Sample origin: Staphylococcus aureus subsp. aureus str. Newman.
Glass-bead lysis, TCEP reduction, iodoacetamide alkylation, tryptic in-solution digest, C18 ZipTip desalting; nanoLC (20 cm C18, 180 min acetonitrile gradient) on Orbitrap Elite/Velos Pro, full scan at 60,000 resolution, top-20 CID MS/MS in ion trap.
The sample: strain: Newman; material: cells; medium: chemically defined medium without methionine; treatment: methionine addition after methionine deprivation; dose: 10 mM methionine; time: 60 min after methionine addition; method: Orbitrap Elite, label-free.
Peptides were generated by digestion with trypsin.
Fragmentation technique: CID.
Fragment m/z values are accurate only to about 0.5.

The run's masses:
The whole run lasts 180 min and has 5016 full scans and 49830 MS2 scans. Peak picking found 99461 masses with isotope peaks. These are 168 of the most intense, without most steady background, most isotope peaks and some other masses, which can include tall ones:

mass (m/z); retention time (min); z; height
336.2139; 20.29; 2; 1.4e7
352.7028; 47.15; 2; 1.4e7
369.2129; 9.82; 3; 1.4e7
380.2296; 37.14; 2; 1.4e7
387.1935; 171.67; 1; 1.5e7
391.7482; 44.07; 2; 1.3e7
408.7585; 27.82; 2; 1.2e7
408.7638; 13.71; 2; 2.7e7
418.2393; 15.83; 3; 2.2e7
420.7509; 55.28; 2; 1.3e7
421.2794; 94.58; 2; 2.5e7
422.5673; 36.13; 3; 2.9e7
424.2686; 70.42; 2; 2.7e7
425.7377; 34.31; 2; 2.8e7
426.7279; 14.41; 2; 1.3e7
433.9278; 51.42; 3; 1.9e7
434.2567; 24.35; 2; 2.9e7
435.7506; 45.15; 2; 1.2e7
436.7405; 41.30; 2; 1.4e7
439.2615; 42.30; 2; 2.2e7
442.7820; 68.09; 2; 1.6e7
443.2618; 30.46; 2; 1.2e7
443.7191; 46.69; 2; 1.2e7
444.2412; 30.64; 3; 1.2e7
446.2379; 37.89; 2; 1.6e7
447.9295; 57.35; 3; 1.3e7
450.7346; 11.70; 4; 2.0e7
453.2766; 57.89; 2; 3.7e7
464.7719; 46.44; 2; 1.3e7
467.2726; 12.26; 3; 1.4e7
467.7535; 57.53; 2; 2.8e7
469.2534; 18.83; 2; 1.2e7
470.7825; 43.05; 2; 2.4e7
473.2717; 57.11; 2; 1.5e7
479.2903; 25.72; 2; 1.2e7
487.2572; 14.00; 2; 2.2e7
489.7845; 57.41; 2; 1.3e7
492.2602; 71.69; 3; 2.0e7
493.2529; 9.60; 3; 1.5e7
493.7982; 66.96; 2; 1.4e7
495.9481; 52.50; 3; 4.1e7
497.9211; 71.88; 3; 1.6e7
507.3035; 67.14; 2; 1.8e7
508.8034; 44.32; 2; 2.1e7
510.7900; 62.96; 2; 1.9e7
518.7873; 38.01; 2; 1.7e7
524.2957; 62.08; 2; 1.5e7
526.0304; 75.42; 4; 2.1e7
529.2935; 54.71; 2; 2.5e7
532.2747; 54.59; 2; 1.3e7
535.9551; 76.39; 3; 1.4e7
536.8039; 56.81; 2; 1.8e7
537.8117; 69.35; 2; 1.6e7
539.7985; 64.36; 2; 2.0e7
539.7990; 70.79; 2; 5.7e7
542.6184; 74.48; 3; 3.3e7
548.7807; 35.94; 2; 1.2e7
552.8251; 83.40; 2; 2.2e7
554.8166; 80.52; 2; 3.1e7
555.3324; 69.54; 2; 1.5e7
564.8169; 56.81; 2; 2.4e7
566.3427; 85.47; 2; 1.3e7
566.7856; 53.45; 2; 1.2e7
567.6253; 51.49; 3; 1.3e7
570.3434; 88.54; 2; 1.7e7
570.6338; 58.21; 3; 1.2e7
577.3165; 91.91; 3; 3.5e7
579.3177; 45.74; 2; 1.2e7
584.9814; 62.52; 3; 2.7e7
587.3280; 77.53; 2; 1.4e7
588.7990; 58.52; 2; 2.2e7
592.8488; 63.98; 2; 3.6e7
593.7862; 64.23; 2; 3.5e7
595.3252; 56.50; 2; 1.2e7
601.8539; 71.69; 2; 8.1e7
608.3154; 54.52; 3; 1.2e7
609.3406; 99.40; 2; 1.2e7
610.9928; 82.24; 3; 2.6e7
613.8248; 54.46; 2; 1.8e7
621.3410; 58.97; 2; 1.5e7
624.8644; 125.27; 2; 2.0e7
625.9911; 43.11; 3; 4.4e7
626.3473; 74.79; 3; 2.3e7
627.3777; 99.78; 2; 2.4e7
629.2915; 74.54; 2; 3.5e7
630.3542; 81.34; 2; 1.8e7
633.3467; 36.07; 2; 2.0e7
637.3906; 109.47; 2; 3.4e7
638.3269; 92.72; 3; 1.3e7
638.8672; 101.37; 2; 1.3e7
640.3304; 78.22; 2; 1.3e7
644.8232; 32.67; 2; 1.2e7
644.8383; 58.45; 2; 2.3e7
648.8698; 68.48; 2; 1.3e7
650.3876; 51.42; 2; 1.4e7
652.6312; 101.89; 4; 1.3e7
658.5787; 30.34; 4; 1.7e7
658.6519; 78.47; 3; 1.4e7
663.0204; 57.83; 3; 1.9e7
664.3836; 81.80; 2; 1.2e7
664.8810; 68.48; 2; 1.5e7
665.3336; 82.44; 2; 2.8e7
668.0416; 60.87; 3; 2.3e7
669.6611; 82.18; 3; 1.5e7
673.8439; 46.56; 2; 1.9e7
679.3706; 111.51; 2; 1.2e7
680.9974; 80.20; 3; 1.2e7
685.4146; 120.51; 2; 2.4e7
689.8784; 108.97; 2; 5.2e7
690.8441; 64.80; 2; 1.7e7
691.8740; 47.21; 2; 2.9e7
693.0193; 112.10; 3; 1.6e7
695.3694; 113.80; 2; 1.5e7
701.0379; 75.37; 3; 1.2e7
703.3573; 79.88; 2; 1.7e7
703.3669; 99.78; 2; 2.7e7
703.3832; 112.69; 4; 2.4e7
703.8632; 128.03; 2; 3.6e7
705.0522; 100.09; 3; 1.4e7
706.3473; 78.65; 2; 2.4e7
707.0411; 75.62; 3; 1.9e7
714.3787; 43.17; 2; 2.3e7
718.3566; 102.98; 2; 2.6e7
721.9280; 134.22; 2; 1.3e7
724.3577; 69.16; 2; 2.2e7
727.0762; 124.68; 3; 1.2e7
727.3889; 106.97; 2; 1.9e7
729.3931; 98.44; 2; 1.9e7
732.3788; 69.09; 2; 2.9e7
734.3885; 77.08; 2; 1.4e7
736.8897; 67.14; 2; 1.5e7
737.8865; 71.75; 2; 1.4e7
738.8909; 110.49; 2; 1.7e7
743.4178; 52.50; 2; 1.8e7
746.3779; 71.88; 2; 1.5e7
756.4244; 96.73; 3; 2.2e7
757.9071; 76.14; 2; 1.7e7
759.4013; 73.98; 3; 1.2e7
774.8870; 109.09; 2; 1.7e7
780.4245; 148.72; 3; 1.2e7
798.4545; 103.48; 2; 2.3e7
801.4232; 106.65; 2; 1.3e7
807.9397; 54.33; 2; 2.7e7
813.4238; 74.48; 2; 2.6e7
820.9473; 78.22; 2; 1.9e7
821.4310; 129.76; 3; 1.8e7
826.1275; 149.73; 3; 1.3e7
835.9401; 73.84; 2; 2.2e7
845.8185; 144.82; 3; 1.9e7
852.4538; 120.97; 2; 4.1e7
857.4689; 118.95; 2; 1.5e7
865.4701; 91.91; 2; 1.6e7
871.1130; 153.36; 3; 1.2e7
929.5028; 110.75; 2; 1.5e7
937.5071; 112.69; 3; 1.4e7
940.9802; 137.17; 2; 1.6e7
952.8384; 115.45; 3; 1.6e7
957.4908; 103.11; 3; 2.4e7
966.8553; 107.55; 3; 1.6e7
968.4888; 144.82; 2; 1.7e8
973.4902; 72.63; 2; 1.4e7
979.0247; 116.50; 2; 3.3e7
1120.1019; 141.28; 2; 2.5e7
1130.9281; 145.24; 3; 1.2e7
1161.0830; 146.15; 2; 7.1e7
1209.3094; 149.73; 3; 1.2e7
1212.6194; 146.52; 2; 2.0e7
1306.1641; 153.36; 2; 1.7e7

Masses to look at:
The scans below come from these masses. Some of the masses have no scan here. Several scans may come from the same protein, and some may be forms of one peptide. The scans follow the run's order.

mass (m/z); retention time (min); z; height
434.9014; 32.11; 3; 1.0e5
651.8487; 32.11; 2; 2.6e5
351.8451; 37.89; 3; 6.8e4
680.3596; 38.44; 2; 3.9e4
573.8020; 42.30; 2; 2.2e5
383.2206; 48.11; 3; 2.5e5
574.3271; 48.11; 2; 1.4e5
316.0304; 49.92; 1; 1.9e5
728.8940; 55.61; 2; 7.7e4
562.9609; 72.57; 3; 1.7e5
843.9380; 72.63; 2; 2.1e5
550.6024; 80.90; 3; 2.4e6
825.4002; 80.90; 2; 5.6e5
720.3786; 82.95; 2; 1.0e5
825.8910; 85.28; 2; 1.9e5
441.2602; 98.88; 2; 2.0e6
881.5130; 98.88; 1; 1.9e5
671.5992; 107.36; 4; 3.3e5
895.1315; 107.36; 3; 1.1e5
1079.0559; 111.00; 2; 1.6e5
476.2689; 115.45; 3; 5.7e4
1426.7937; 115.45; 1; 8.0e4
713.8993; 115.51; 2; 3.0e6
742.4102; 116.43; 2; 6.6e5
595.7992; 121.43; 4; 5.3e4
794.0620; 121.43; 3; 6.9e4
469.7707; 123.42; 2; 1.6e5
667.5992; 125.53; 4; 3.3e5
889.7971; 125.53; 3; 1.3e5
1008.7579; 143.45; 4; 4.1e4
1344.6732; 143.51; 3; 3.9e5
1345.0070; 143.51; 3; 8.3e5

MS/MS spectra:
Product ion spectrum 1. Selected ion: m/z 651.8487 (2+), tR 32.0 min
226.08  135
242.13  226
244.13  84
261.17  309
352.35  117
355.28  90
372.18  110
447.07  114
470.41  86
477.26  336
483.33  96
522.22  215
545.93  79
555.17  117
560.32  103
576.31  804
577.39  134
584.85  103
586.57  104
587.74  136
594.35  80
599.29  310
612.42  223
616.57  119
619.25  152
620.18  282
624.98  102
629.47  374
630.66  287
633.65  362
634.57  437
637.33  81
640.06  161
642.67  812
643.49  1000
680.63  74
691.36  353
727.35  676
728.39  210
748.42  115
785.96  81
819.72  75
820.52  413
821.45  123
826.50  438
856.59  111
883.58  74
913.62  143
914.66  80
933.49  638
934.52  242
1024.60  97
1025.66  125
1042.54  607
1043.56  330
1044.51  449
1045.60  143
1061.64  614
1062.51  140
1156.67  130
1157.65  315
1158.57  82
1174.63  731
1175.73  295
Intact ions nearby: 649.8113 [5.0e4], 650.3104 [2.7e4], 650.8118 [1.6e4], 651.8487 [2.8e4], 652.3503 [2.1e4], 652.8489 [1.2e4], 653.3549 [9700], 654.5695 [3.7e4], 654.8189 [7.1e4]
Explained peaks:
mz,ion
261.17,y2 +NK
477.26,y4 +SE
576.31,y5 +V
691.36,y6 +D
820.52,y7 +E
933.49,y8 +L
1061.64,y9 +Q
1174.63,y10 +L
587.74,y10(2+)
242.13,b2 +KL
483.33,b4 +QL
612.42,b5 +E
727.35,b6 +D
826.50,b7 +V
913.62,b8 +S
1042.54,b9 +E
1156.67,b10 +N
244.13,y2-NH3
372.18,y3-H2O
352.35,b3-H2O
594.35,b5-H2O
1024.60,b9-H2O
642.67,precursor-H2O(2+)
577.39,y5+i
728.39,b6+i
821.45,y7+i
914.66,b8+i
934.52,y8+i
1043.56,b9+i
1062.51,y9+i
1175.73,y10+i
Peptide: KLQLEDVSENK
Match confidence: confident
From: Beta sliding clamp (dnaN, P0A024)

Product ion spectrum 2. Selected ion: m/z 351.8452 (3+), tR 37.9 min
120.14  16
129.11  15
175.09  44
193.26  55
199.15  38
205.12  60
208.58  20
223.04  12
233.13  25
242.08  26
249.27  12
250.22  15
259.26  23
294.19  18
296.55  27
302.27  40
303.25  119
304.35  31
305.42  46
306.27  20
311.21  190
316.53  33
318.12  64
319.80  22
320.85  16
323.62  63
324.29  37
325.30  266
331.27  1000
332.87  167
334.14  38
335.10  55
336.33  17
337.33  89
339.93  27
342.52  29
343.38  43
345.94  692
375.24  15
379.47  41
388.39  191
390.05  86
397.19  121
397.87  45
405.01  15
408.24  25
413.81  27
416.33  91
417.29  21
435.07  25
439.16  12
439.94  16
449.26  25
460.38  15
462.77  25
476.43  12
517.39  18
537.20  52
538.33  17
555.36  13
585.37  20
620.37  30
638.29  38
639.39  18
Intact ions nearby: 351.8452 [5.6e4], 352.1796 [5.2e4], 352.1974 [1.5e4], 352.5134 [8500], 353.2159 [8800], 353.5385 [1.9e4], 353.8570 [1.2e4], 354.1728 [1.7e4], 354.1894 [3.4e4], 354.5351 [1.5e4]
Explained peaks:
mz,ion
175.09,y1 +R
303.25,y2 +K
416.33,y3 +I
517.39,y4 +T
332.87,y5(2+) +F
388.39,y6(2+) +E[-18.0106]
390.05,b3 +M[+15.9949]ME[-18.0106]
537.20,b4 +F
638.29,b5 +T
345.94,precursor-H2O(3+)
417.29,y3+i
538.33,b4+i
639.39,b5+i
Peptide: M[+15.9949]ME[-18.0106]FTIKR
Match confidence: possible
Alternatives: M[+15.9949]MEFT[-18.0106]IKR (unlikely); MM[+15.9949]E[-18.0106]FTIKR (unlikely)
From: Beta sliding clamp (dnaN, P0A024)

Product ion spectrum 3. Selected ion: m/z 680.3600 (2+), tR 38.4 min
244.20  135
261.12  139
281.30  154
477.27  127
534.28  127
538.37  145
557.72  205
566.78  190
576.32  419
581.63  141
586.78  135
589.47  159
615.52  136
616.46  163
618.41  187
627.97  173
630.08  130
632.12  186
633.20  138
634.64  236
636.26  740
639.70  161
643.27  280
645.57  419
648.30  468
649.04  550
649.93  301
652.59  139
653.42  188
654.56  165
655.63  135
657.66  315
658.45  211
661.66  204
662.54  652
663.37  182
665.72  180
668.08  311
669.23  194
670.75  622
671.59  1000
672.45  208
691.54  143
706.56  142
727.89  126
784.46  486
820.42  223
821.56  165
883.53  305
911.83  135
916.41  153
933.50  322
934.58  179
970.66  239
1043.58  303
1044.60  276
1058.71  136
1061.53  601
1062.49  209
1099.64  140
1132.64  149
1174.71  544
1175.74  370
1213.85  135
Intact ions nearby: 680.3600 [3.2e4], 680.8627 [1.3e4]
Against scan 1, the neutral mass is about 57.02 Da heavier. Shared peaks include scan 1's y2, y4, y5, y7, y8, y9 and y10. Moved by the same mass: scan 1's b6 to 784.46, b7 to 883.53, b8 to 970.66, b9 to 1099.64.
Explained peaks:
mz,ion
261.12,y2 +NK
477.27,y4 +SE
576.32,y5 +V
820.42,y7 +ED
933.50,y8 +L
1061.53,y9 +Q
1174.71,y10 +L
784.46,b6
883.53,b7 +V
970.66,b8 +S
1099.64,b9 +E
244.20,y2-NH3
281.30,b2-H2O
671.59,precursor-H2O(2+)
934.58,y8+i
1062.49,y9+i
1175.74,y10+i
Peptide: [+57.0215]-KLQLEDVSENK
Match confidence: possible
Alternatives: K[+57.0215]LQLEDVSENK (unlikely)
From: Beta sliding clamp (dnaN, P0A024), if the peptide is right

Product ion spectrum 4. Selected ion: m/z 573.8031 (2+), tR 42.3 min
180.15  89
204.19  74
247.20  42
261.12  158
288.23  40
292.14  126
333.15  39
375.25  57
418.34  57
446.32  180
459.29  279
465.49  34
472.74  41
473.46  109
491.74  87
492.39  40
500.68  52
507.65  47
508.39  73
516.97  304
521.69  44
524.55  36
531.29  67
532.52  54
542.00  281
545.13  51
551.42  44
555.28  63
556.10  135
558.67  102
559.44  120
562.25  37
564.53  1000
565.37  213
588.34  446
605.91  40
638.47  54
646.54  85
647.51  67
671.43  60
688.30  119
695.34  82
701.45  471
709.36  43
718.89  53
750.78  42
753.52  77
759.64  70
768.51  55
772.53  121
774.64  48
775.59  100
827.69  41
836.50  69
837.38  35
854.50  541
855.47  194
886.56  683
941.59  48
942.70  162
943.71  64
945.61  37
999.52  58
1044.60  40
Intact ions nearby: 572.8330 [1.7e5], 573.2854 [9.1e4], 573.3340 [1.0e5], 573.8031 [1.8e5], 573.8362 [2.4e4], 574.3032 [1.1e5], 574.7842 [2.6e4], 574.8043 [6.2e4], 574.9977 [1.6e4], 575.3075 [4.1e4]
Explained peaks:
mz,ion
288.23,y2 +LR
459.29,y4 +GN
588.34,y5 +E
701.45,y6 +L
772.53,y7 +A
886.56,y8 +N
261.12,b2 +LM[+15.9949]
375.25,b3 +N
446.32,b4 +A
559.44,b5 +L
688.30,b6 +E
671.43,b6-NH3
418.34,a4
564.53,precursor-H2O(2+)
Peptide: LM[+15.9949]NALEGNLR
Match confidence: confident
From: Hydrolase ydeN (NWMN_1722, A0A0H3KHA1)

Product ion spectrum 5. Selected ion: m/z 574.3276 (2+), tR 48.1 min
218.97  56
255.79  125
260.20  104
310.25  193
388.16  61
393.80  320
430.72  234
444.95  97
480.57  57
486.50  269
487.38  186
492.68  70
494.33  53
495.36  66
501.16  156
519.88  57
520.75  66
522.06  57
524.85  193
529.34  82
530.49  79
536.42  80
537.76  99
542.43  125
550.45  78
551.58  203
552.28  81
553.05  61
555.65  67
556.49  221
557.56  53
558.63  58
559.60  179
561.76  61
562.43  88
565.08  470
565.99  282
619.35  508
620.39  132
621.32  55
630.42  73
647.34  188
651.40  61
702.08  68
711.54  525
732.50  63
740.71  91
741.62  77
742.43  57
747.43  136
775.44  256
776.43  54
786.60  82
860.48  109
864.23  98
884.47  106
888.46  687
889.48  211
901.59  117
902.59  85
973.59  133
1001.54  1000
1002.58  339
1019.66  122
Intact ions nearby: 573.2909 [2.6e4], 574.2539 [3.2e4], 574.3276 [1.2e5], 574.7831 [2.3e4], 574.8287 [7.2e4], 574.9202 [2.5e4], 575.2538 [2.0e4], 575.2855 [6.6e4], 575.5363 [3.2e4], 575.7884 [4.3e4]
Explained peaks:
mz,ion
260.20,y2 +LK
630.42,y5 +EQL
786.60,y6 +R
393.80,y6(2+)
901.59,y7 +D
524.85,y8(2+) +F
647.34,b5
775.44,b6 +Q
388.16,b6(2+)
888.46,b7 +L
444.95,b7(2+)
1001.54,b8 +L
884.47,y7-NH3
619.35,a5
747.43,a6
860.48,a7
973.59,a8
565.08,precursor-H2O(2+)
776.43,b6+i
889.48,b7+i
902.59,y7+i
1002.58,b8+i
Peptide: VFDREQLLK
Match confidence: confident
From: Transcriptional regulatory protein SrrA (srrA, Q9L524)

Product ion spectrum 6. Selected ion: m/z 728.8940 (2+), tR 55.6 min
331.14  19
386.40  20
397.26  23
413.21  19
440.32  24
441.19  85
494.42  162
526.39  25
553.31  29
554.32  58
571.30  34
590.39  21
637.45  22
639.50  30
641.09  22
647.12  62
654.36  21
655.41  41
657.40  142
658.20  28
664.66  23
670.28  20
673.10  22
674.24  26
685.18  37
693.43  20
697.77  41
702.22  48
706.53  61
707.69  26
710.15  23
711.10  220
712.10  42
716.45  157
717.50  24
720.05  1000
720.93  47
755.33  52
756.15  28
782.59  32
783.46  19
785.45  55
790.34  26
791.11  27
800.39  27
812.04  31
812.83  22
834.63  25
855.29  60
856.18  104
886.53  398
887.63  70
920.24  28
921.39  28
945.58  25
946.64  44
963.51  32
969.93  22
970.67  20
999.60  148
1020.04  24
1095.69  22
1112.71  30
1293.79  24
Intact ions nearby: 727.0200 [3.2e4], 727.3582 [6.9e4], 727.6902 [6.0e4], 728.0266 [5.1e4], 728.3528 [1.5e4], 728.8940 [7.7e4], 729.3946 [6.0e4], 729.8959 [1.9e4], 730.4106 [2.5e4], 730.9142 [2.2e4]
Explained peaks:
mz,ion
397.26,y3 +HLK
494.42,y4 +P
657.40,y5 +Y
785.45,y6 +Q
886.53,y7 +T
999.60,y8 +I
1112.71,y9 +L
571.30,b5
800.39,b7 +TQ
963.51,b8 +Y
1095.69,y9-NH3
440.32,b4-H2O
441.19,b4-NH3
553.31,b5-H2O
554.32,b5-NH3
654.36,b6-H2O
655.41,b6-NH3
945.58,b8-H2O
720.05,precursor-H2O(2+)
887.63,y7+i
Peptide: QSELITQYPHLK
Match confidence: confident
From: DUF985 domain-containing protein (NWMN_0639, A0A0H3KBE4)

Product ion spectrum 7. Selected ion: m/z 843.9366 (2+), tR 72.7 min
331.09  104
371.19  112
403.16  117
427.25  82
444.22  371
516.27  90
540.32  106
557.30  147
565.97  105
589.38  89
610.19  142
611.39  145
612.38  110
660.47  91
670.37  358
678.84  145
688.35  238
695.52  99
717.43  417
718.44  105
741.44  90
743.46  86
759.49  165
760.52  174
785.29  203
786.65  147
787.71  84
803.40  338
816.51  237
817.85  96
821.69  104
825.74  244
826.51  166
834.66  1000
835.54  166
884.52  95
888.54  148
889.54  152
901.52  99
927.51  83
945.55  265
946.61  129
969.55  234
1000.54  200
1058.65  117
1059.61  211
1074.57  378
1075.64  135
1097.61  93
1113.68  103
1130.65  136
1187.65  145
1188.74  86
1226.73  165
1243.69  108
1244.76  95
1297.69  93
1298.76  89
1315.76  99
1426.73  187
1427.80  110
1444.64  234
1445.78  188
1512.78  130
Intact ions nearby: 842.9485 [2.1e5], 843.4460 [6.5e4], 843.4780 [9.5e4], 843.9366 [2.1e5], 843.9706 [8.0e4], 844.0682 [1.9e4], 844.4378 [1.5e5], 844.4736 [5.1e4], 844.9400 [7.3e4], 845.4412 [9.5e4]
Explained peaks:
mz,ion
688.35,y5
803.40,y6 +D
1130.65,y9 +IVD
565.97,y9(2+)
1243.69,y10 +L
678.84,y11(2+) +I
743.46,y12(2+) +E
331.09,b3 +SNE
557.30,b5 +IL
670.37,b6 +I
884.52,b8 +VD
1512.78,b13
540.32,b5-NH3
741.44,a7
427.25,b4-NH3 or y3-NH3
444.22,b4 or y3
834.66,precursor-H2O(2+)
1244.76,y10+i
Peptide: SNEILIVDDEDRIR
Match confidence: confident
From: Transcriptional regulatory protein SrrA (srrA, Q9L524)

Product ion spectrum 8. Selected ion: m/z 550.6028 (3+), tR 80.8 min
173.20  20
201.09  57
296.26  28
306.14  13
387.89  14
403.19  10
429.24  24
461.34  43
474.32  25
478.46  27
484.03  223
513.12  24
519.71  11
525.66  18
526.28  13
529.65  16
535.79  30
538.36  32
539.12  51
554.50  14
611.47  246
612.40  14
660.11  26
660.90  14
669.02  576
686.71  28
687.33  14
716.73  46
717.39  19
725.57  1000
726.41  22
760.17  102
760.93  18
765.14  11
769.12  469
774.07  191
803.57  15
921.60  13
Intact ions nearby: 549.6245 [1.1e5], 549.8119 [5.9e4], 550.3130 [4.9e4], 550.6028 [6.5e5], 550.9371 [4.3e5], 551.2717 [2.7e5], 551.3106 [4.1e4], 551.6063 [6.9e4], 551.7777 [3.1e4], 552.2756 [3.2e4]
Explained peaks:
mz,ion
474.32,y4
461.34,y7(2+) +FYH
669.02,y11(2+)
725.57,y12(2+) +I
484.03,y12(3+)
769.12,y13(2+) +S
513.12,y13(3+)
201.09,b2 +LS
429.24,b4 +ID
296.26,b3-H2O
173.20,a2
611.47,y10(2+) or y5
760.17,y13-H2O(2+) or y13-NH3(2+)
Peptide: LSIDNGEFYHAIDR
Match confidence: confident
From: Beta sliding clamp (dnaN, P0A024)

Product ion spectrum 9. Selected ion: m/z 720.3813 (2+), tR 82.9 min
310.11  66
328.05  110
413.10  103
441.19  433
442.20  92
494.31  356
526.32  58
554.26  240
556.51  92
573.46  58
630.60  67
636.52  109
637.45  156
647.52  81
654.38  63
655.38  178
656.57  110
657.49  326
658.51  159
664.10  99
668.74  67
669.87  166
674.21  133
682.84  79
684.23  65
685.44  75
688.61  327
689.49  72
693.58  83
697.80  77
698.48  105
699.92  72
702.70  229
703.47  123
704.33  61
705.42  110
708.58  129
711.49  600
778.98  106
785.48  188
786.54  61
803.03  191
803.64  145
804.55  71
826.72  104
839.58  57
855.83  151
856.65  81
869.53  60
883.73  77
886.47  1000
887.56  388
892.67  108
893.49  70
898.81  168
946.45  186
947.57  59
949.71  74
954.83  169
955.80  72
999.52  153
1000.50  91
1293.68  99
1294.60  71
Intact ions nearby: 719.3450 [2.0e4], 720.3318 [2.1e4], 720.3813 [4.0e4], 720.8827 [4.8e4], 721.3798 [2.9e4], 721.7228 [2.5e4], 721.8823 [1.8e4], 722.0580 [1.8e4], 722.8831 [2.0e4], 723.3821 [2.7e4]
Compared with scan 6, the neutral mass is about 17.03 Da lighter. The peaks in common include scan 6's y4, y5, y6, y7 and y8. Moved by the same mass: that scan's b5 to 554.26, b8 to 946.45.
Explained peaks:
mz,ion
494.31,y4
657.49,y5 +Y
785.48,y6 +Q
886.47,y7 +T
999.52,y8 +I
328.05,b3 +[-17.0265]-QSE
441.19,b4 +L
554.26,b5 +I
655.38,b6 +T
946.45,b8 +QY
1293.68,b11 +PHL
647.52,b11(2+)
869.53,y7-NH3
310.11,b3-H2O
526.32,a5
711.49,precursor-H2O(2+)
442.20,b4+i
658.51,y5+i
786.54,y6+i
887.56,y7+i
947.57,b8+i
1000.50,y8+i
1294.60,b11+i
Peptide: [-17.0265]-QSELITQYPHLK
Match confidence: confident
From: DUF985 domain-containing protein (NWMN_0639, A0A0H3KBE4)

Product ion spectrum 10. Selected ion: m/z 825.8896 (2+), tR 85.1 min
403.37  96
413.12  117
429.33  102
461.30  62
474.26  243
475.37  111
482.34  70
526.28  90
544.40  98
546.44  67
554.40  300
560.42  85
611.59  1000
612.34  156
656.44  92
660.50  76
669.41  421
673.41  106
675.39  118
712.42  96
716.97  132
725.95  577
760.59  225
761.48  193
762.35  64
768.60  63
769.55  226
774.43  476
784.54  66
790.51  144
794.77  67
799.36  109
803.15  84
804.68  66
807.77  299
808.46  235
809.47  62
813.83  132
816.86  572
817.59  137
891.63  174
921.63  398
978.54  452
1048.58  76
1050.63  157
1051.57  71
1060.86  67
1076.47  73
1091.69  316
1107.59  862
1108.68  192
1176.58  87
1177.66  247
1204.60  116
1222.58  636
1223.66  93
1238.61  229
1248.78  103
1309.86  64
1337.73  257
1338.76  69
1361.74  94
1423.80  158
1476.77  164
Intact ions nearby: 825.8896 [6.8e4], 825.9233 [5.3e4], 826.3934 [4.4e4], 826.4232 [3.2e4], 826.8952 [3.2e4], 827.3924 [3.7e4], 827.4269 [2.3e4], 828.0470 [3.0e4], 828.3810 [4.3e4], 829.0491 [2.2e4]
Compared with scan 8, the neutral mass is about 0.98 Da heavier. Recurring here: scan 8's b4, y4, y7(2+), y11(2+), y12(2+) and y13(2+).
Explained peaks:
mz,ion
403.37,y3 +IDR
474.26,y4 +A
611.59,y5 +H
774.43,y6 +Y
921.63,y7 +F
461.30,y7(2+)
1050.63,y8 +E
1107.59,y9 +G
554.40,y9(2+)
1222.58,y10 +N[+0.9840]
1337.73,y11 +D
669.41,y11(2+)
725.95,y12(2+) +I
769.55,y13(2+) +S
429.33,b4
544.40,b5 +N[+0.9840]
1177.66,b10
1248.78,b11 +A
1361.74,b12 +I
1476.77,b13 +D
1204.60,y10-H2O
660.50,y11-H2O(2+)
526.28,b5-H2O
712.42,b7-H2O
816.86,precursor-H2O(2+)
1051.57,y8+i
1108.68,y9+i
1223.66,y10+i
1338.76,y11+i
Peptide: LSIDN[+0.9840]GEFYHAIDR
Match confidence: confident
From: Beta sliding clamp (dnaN, P0A024)

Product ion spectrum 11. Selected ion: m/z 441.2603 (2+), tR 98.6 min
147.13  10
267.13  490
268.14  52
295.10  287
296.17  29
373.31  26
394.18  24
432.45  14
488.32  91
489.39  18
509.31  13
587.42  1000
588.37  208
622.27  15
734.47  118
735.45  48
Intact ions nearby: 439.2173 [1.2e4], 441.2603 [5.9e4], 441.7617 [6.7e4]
Explained peaks:
mz,ion
147.13,y1 +K
373.31,y3 +II
488.32,y4 +D
587.42,y5 +V
734.47,y6 +F
295.10,b2 +FF
394.18,b3 +V
509.31,b4 +D
622.27,b5 +I
735.45,b6 +I
267.13,a2
489.39,y4+i
588.37,y5+i
Peptide: FFVDIIK
Match confidence: confident
From: Beta sliding clamp (dnaN, P0A024)

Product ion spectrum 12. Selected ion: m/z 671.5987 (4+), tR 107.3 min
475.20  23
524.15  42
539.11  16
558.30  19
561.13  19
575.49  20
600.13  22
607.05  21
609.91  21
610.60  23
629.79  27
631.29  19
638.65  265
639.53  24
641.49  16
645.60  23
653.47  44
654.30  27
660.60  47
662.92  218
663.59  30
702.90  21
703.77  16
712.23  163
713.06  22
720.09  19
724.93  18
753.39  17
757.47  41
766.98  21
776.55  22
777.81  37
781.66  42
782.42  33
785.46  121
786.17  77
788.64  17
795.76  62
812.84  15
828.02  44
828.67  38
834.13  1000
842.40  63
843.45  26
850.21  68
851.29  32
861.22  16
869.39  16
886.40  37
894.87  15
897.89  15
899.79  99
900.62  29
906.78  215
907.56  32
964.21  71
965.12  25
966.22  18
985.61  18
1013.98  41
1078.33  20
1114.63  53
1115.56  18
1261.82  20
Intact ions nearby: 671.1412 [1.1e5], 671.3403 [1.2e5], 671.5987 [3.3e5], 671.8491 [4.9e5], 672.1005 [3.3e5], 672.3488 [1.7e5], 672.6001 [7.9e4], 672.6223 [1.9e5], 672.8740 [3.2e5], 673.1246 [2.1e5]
Explained peaks:
mz,ion
638.65,y11(2+)
712.23,y12(2+) +F
785.46,y13(2+) +F
850.21,y14(2+) +E
899.79,y15(2+) +V
964.21,y16(2+) +E
834.13,y21(3+)
757.47,b7
886.40,b8 +E
1114.63,b10 +VE
1115.56,b10+i
Peptide: AIDNDEVEVEFFGTM[+15.9949]KPFILKPK
Match confidence: confident
From: Beta sliding clamp (dnaN, P0A024)

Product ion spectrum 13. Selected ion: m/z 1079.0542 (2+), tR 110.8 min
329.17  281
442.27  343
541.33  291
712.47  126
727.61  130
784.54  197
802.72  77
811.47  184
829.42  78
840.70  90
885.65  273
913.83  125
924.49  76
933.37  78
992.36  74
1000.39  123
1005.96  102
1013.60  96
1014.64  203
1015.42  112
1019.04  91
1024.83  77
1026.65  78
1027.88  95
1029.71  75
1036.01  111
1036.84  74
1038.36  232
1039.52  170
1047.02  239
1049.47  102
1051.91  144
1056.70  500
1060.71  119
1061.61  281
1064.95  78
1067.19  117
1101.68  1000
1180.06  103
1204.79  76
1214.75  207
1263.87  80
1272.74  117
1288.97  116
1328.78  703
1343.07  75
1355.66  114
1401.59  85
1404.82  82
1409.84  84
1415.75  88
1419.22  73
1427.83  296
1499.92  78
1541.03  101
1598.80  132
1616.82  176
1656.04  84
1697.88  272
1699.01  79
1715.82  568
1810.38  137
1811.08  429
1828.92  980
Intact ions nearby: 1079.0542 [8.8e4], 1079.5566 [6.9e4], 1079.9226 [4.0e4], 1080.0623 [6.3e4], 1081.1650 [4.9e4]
Explained peaks:
mz,ion
329.17,y3 +PGR
442.27,y4 +L
541.33,y5 +V
727.61,y7 +SV
784.54,y8 +G
885.65,y9 +T
1014.64,y10 +E
1101.68,y11 +S
1214.75,y12 +I
1328.78,y13 +N
1427.83,y14 +V
1541.03,y15 +I
1656.04,y16 +D
829.42,b8
1056.70,b10 +NI
1272.74,b12 +SE
1616.82,b16
1715.82,b17 +V
1828.92,b18 +L
1409.84,y14-H2O
712.47,b7-H2O
811.47,b8-H2O
1355.66,b13-H2O
1499.92,b15-H2O
1598.80,b16-H2O
1697.88,b17-H2O
1811.08,b18-H2O
Peptide: TVDGEDIVNISETGSVVLPGR
Match confidence: confident
From: Beta sliding clamp (dnaN, P0A024)

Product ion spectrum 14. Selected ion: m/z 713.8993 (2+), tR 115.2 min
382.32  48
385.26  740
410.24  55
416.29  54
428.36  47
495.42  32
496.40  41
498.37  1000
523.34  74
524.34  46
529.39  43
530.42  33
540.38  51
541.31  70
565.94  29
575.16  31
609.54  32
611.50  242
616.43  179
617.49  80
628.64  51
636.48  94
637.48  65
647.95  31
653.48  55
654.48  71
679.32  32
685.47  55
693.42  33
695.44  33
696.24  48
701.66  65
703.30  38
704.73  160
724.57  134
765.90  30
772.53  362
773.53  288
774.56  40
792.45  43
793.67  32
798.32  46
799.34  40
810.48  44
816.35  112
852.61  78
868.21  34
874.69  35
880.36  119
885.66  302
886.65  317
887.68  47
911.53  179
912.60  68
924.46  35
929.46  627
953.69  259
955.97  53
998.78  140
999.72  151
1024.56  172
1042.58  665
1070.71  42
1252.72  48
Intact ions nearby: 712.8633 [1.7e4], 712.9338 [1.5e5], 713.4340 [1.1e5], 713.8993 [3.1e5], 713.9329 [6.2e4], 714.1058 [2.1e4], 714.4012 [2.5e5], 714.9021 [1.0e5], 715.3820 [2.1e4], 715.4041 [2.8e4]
Explained peaks:
mz,ion
385.26,y3 +PIR
498.37,y4 +L
611.50,y5 +I
724.57,y6 +L
852.61,y7 +Q
953.69,y8 +T
703.30,b7
816.35,b8 +L
929.46,b9 +I
1042.58,b10 +L
1252.72,b12 +PI
798.32,b8-H2O
911.53,b9-H2O
1024.56,b10-H2O
704.73,precursor-H2O(2+)
Peptide: GDDSVTQLILPIR
Match confidence: confident
From: Beta sliding clamp (dnaN, P0A024)

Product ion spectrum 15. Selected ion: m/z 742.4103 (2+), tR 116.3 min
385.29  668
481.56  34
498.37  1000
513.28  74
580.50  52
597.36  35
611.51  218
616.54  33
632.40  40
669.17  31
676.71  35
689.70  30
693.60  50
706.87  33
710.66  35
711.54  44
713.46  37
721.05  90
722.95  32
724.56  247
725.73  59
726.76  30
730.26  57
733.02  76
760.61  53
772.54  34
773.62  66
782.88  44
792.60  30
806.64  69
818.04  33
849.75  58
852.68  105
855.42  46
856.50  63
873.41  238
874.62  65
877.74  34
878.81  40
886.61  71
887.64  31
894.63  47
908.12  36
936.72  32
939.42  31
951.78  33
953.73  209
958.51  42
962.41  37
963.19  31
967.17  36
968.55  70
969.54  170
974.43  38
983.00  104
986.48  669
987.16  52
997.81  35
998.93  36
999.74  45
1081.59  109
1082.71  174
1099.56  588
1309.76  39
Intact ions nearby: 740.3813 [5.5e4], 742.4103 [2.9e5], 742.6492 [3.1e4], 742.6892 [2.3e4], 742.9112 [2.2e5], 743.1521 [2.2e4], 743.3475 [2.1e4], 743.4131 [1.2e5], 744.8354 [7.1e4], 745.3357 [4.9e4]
Relative to scan 14, this peptide measures about 57.02 Da heavier. The peaks in common include that scan's y3, y4, y5, y6, y7 and y8. Moved by the same mass: that scan's b8 to 873.41, b9 to 986.48, b10 to 1099.56, b12 to 1309.76.
Explained peaks:
mz,ion
385.29,y3 +PIR
498.37,y4 +L
611.51,y5 +I
724.56,y6 +L
852.68,y7 +Q
953.73,y8 +T
632.40,b6
873.41,b8 +QL
986.48,b9 +I
1099.56,b10 +L
1309.76,b12 +PI
513.28,b5-H2O
855.42,b8-H2O
968.55,b9-H2O
969.54,b9-NH3
1081.59,b10-H2O
1082.71,b10-NH3
958.51,a9
725.73,y6+i
Peptide: [+57.0215]-GDDSVTQLILPIR
Match confidence: possible
Alternatives: GD[+57.0215]DSVTQLILPIR (unlikely); GDD[+57.0215]SVTQLILPIR (unlikely)
From: Beta sliding clamp (dnaN, P0A024), if the peptide is right

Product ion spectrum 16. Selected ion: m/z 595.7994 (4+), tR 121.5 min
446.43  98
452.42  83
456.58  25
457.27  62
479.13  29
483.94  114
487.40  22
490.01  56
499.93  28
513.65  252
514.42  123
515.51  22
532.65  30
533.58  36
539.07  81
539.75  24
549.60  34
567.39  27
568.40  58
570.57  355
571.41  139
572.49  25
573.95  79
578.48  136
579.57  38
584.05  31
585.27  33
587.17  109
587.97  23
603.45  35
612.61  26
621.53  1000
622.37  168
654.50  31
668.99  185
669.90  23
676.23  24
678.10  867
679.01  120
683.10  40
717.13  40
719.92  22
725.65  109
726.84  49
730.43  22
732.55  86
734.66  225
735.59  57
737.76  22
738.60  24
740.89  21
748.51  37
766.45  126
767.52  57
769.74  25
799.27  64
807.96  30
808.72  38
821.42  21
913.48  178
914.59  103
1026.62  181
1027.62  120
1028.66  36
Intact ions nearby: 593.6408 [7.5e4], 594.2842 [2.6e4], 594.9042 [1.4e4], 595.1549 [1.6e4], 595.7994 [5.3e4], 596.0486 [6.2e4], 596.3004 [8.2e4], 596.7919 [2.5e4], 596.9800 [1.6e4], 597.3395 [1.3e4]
Explained peaks:
mz,ion
621.53,y10(2+)
678.10,y11(2+) +L
452.42,y11(3+)
734.66,y12(2+) +L
807.96,y13(2+) +F
539.07,y13(3+)
603.45,b6
766.45,b7 +Y
913.48,b8 +F
1026.62,b9 +L
570.57,b10(2+) +L
668.99,y11-H2O(2+)
725.65,y12-H2O(2+)
767.52,b7+i
914.59,b8+i
1027.62,b9+i
Peptide: APFSSIYFLLTDDNISHFHR
Match confidence: confident
From: DUF985 domain-containing protein (NWMN_0639, A0A0H3KBE4)

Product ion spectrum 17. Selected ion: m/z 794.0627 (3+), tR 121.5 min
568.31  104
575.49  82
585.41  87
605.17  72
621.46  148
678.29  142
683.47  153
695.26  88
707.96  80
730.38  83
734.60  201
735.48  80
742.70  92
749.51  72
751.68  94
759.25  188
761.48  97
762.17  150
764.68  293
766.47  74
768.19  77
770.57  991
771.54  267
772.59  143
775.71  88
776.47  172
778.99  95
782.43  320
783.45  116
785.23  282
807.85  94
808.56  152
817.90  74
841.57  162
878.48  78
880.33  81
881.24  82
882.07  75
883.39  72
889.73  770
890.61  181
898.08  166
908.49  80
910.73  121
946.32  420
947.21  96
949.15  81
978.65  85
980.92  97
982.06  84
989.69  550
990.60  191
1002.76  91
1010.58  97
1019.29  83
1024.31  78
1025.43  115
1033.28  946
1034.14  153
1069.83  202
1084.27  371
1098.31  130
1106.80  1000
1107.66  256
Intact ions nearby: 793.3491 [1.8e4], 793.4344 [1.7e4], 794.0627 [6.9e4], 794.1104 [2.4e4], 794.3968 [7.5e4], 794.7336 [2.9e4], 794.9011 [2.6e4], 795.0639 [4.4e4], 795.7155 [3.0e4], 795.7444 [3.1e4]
Same neutral mass as scan 16, in a different charge state and at about the same time. Shared peaks include scan 16's b7, y12(2+) and y13(2+).
Explained peaks:
mz,ion
683.47,y5
1025.43,y8 +DNI
734.60,y12(2+)
807.85,y13(2+) +F
889.73,y14(2+) +Y
946.32,y15(2+) +I
989.69,y16(2+) +S
1033.28,y17(2+) +S
1106.80,y18(2+) +F
770.57,y19(3+) +P
766.47,b7
678.29,b12(2+) or y11(2+)
Peptide: APFSSIYFLLTDDNISHFHR
Match confidence: confident
From: DUF985 domain-containing protein (NWMN_0639, A0A0H3KBE4)

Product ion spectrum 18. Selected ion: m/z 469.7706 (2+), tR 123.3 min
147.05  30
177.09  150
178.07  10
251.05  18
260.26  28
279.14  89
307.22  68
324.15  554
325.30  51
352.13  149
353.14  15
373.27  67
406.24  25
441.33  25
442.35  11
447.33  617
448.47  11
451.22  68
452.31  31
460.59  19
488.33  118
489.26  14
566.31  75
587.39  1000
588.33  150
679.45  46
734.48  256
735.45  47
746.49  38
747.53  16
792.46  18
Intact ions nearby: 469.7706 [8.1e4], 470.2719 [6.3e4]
Against scan 11, this peptide measures about 57.02 Da heavier. The peaks in common include that scan's y1, y3, y4, y5 and y6. Shifted by that mass: scan 11's b2 to 352.13, b3 to 451.22, b4 to 566.31, b5 to 679.45, b6 to 792.46.
Explained peaks:
mz,ion
147.05,y1 +K
260.26,y2 +I
373.27,y3 +I
488.33,y4 +D
587.39,y5 +V
734.48,y6 +F
352.13,b2 +[+57.0215]-FF
451.22,b3 +V
566.31,b4 +D
679.45,b5 +I
792.46,b6 +I
177.09,a1
324.15,a2
353.14,b2+i
489.26,y4+i
588.33,y5+i
735.45,y6+i
Peptide: [+57.0215]-FFVDIIK
Match confidence: probable
From: Beta sliding clamp (dnaN, P0A024)

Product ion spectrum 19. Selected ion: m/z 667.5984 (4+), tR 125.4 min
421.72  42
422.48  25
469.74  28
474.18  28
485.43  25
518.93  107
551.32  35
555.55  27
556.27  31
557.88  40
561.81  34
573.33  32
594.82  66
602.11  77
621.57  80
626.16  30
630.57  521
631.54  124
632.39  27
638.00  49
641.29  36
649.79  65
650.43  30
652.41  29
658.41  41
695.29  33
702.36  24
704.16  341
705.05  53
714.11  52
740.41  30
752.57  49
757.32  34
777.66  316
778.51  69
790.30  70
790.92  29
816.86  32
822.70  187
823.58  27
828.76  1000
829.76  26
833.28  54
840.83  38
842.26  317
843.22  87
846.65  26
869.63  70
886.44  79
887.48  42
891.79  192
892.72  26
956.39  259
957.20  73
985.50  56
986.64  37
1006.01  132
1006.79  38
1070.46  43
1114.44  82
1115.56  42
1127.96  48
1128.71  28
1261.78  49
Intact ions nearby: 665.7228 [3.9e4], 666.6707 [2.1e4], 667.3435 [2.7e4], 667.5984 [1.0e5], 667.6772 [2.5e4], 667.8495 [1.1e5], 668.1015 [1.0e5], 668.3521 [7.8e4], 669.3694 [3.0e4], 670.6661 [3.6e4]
Against scan 12, the neutral mass is about 16.00 Da lighter. Shared peaks include scan 12's b7, b8 and b10. Moved by the same mass, divided by the ion's charge: that scan's y11(2+) to 630.57, y12(2+) to 704.16, y13(2+) to 777.66, y14(2+) to 842.26, y15(2+) to 891.79.
Explained peaks:
mz,ion
485.43,y4
630.57,y11(2+)
704.16,y12(2+) +F
777.66,y13(2+) +F
518.93,y13(3+)
842.26,y14(2+) +E
891.79,y15(2+) +V
956.39,y16(2+) +E
1006.01,y17(2+) +V
828.76,y21(3+)
658.41,b6
757.32,b7 +V
886.44,b8 +E
985.50,b9 +V
1114.44,b10 +E
621.57,y11-H2O(2+)
641.29,b6-NH3
887.48,b8+i
986.64,b9+i
1115.56,b10+i
Peptide: AIDNDEVEVEFFGTMKPFILKPK
Match confidence: confident
From: Beta sliding clamp (dnaN, P0A024)

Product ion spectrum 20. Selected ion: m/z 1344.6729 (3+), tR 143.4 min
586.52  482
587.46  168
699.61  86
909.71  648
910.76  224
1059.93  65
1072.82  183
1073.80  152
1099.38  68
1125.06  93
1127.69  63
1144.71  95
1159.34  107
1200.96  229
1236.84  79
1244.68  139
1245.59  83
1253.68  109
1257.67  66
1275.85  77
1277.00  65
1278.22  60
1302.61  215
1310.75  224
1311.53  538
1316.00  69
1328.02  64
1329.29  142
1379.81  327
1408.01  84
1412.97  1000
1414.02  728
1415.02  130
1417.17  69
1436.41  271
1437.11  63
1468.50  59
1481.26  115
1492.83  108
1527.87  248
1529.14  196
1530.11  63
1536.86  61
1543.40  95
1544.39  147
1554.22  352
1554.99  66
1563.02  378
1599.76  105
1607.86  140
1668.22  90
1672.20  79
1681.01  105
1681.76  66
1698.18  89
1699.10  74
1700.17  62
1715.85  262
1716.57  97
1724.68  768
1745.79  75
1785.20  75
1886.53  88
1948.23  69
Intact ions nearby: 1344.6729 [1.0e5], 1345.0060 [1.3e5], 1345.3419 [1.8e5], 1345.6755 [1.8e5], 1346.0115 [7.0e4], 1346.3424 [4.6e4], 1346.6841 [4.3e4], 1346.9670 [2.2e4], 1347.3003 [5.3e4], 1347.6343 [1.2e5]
Explained peaks:
mz,ion
586.52,y5
699.61,y6 +L
909.71,y8 +PL
1072.82,y9 +Y
1200.96,y10 +Q
1316.00,y11 +D
1412.97,y12 +P
1527.87,y13 +D
1698.18,y15 +GL
1785.20,y16 +S
1275.85,b11
1310.75,b24(2+)
1417.17,b26(2+) +PD
1159.34,b21-H2O(2+)
1408.01,b26-H2O(2+)
1144.71,y20(2+) or b10-H2O
587.46,y5+i
910.76,y8+i
1073.80,y9+i
1277.00,b11+i
1414.02,y12+i
1699.10,y15+i
Peptide: LSTNEQFQTLITSGHSEFNLSGLDPDQYPLLPQVSR
Match confidence: probable
From: Beta sliding clamp (dnaN, P0A024)

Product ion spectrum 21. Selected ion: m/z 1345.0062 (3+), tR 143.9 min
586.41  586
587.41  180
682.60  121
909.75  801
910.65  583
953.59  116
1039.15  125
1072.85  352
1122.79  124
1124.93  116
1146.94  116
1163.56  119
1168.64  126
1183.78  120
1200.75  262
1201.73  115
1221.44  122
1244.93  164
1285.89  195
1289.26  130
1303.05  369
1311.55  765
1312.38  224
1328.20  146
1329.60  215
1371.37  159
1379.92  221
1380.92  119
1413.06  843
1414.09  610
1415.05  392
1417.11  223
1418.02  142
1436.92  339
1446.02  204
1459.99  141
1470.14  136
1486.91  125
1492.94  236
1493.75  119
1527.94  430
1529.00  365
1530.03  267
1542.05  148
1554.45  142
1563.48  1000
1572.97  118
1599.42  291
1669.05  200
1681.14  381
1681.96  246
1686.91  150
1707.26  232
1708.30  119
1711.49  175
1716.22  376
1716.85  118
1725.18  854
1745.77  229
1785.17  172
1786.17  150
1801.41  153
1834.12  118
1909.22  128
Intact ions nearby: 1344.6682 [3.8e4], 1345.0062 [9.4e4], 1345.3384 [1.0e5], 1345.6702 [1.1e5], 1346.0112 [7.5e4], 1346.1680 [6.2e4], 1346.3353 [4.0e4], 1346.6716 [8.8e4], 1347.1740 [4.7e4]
Against scan 20, the neutral mass is about 1.00 Da heavier. Shared peaks include scan 20's y5, y8, y9, y10, y12, y13 and y16.
Explained peaks:
mz,ion
586.41,y5
909.75,y8 +PLL
1072.85,y9 +Y
1200.75,y10 +Q
1413.06,y12 +PD
1527.94,y13 +D
1785.17,y16 +SGL
1285.89,y23(2+)
1329.60,y24(2+) +S
1379.92,y25(2+) +T
1681.14,y30(2+)
1168.64,b21(2+)
1311.55,b24(2+) +GLD
682.60,y6-NH3
1183.78,y10-NH3
1446.02,b13-H2O
1244.93,b23-H2O(2+) or y33(3+)
1492.94,y27(2+) or a14
587.41,y5+i
910.65,y8+i
1201.73,y10+i
1414.09,y12+i
1529.00,y13+i
1786.17,y16+i
Peptide: LSTNEQFQTLITSGHSEFN[+0.9840]LSGLDPDQYPLLPQVSR
Match confidence: likely
Alternatives: LSTNEQFQ[+0.9840]TLITSGHSEFNLSGLDPDQYPLLPQVSR (unlikely)
From: Beta sliding clamp (dnaN, P0A024), if the peptide is right

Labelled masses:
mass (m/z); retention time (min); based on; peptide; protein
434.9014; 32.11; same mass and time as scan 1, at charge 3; KLQLEDVSENK; dnaN
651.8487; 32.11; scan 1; KLQLEDVSENK; dnaN
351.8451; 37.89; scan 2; M[+15.9949]ME[-18.0106]FTIKR (site uncertain); dnaN
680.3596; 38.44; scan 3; [+57.0215]-KLQLEDVSENK (uncertain); dnaN, if the peptide is right
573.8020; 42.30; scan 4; LM[+15.9949]NALEGNLR; Hydrolase ydeN (A0A0H3KHA1)
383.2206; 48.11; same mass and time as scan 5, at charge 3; VFDREQLLK; srrA
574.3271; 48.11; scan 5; VFDREQLLK; srrA
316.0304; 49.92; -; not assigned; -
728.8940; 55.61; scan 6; QSELITQYPHLK; DUF985 domain-containing protein (A0A0H3KBE4)
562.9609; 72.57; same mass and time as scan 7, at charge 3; SNEILIVDDEDRIR; srrA
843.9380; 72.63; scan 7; SNEILIVDDEDRIR; srrA
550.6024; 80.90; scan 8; LSIDNGEFYHAIDR; dnaN
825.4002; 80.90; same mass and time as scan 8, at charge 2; LSIDNGEFYHAIDR; dnaN
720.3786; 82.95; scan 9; [-17.0265]-QSELITQYPHLK; DUF985 domain-containing protein (A0A0H3KBE4)
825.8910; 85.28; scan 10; LSIDN[+0.9840]GEFYHAIDR; dnaN
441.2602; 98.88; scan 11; FFVDIIK; dnaN
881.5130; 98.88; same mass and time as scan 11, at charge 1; FFVDIIK; dnaN
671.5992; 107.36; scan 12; AIDNDEVEVEFFGTM[+15.9949]KPFILKPK; dnaN
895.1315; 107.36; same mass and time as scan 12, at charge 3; AIDNDEVEVEFFGTM[+15.9949]KPFILKPK; dnaN
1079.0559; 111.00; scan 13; TVDGEDIVNISETGSVVLPGR; dnaN
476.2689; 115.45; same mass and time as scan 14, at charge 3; GDDSVTQLILPIR; dnaN
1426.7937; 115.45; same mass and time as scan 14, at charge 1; GDDSVTQLILPIR; dnaN
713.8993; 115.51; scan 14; GDDSVTQLILPIR; dnaN
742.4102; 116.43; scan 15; [+57.0215]-GDDSVTQLILPIR (uncertain); dnaN, if the peptide is right
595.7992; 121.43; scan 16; APFSSIYFLLTDDNISHFHR; DUF985 domain-containing protein (A0A0H3KBE4)
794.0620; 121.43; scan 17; APFSSIYFLLTDDNISHFHR; DUF985 domain-containing protein (A0A0H3KBE4)
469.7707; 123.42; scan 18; [+57.0215]-FFVDIIK; dnaN
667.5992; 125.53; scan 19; AIDNDEVEVEFFGTMKPFILKPK; dnaN
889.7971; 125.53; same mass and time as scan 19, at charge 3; AIDNDEVEVEFFGTMKPFILKPK; dnaN
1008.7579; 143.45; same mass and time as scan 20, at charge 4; LSTNEQFQTLITSGHSEFNLSGLDPDQYPLLPQVSR; dnaN
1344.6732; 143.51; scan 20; LSTNEQFQTLITSGHSEFNLSGLDPDQYPLLPQVSR; dnaN
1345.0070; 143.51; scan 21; LSTNEQFQTLITSGHSEFN[+0.9840]LSGLDPDQYPLLPQVSR (uncertain); dnaN, if the peptide is right

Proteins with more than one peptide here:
- Scans 1, 2, 8, 10, 11, 12, 13, 14, 18, 19 and 20: 8 peptides of Beta sliding clamp (dnaN, P0A024). These scans cover residues 1-8, 61-88, 97-132, 189-199, 264-277 and 340-375 of its 377 residues. Scans 3, 15 and 21 may belong here too.
- Scans 5 and 7: 2 peptides of Transcriptional regulatory protein SrrA (srrA, Q9L524). These scans cover residues 2-15 and 177-185 of its 241 residues.
- Scans 6, 9, 16 and 17: 2 peptides of DUF985 domain-containing protein (NWMN_0639, A0A0H3KBE4). These scans cover residues 36-55 and 137-148 of its 157 residues.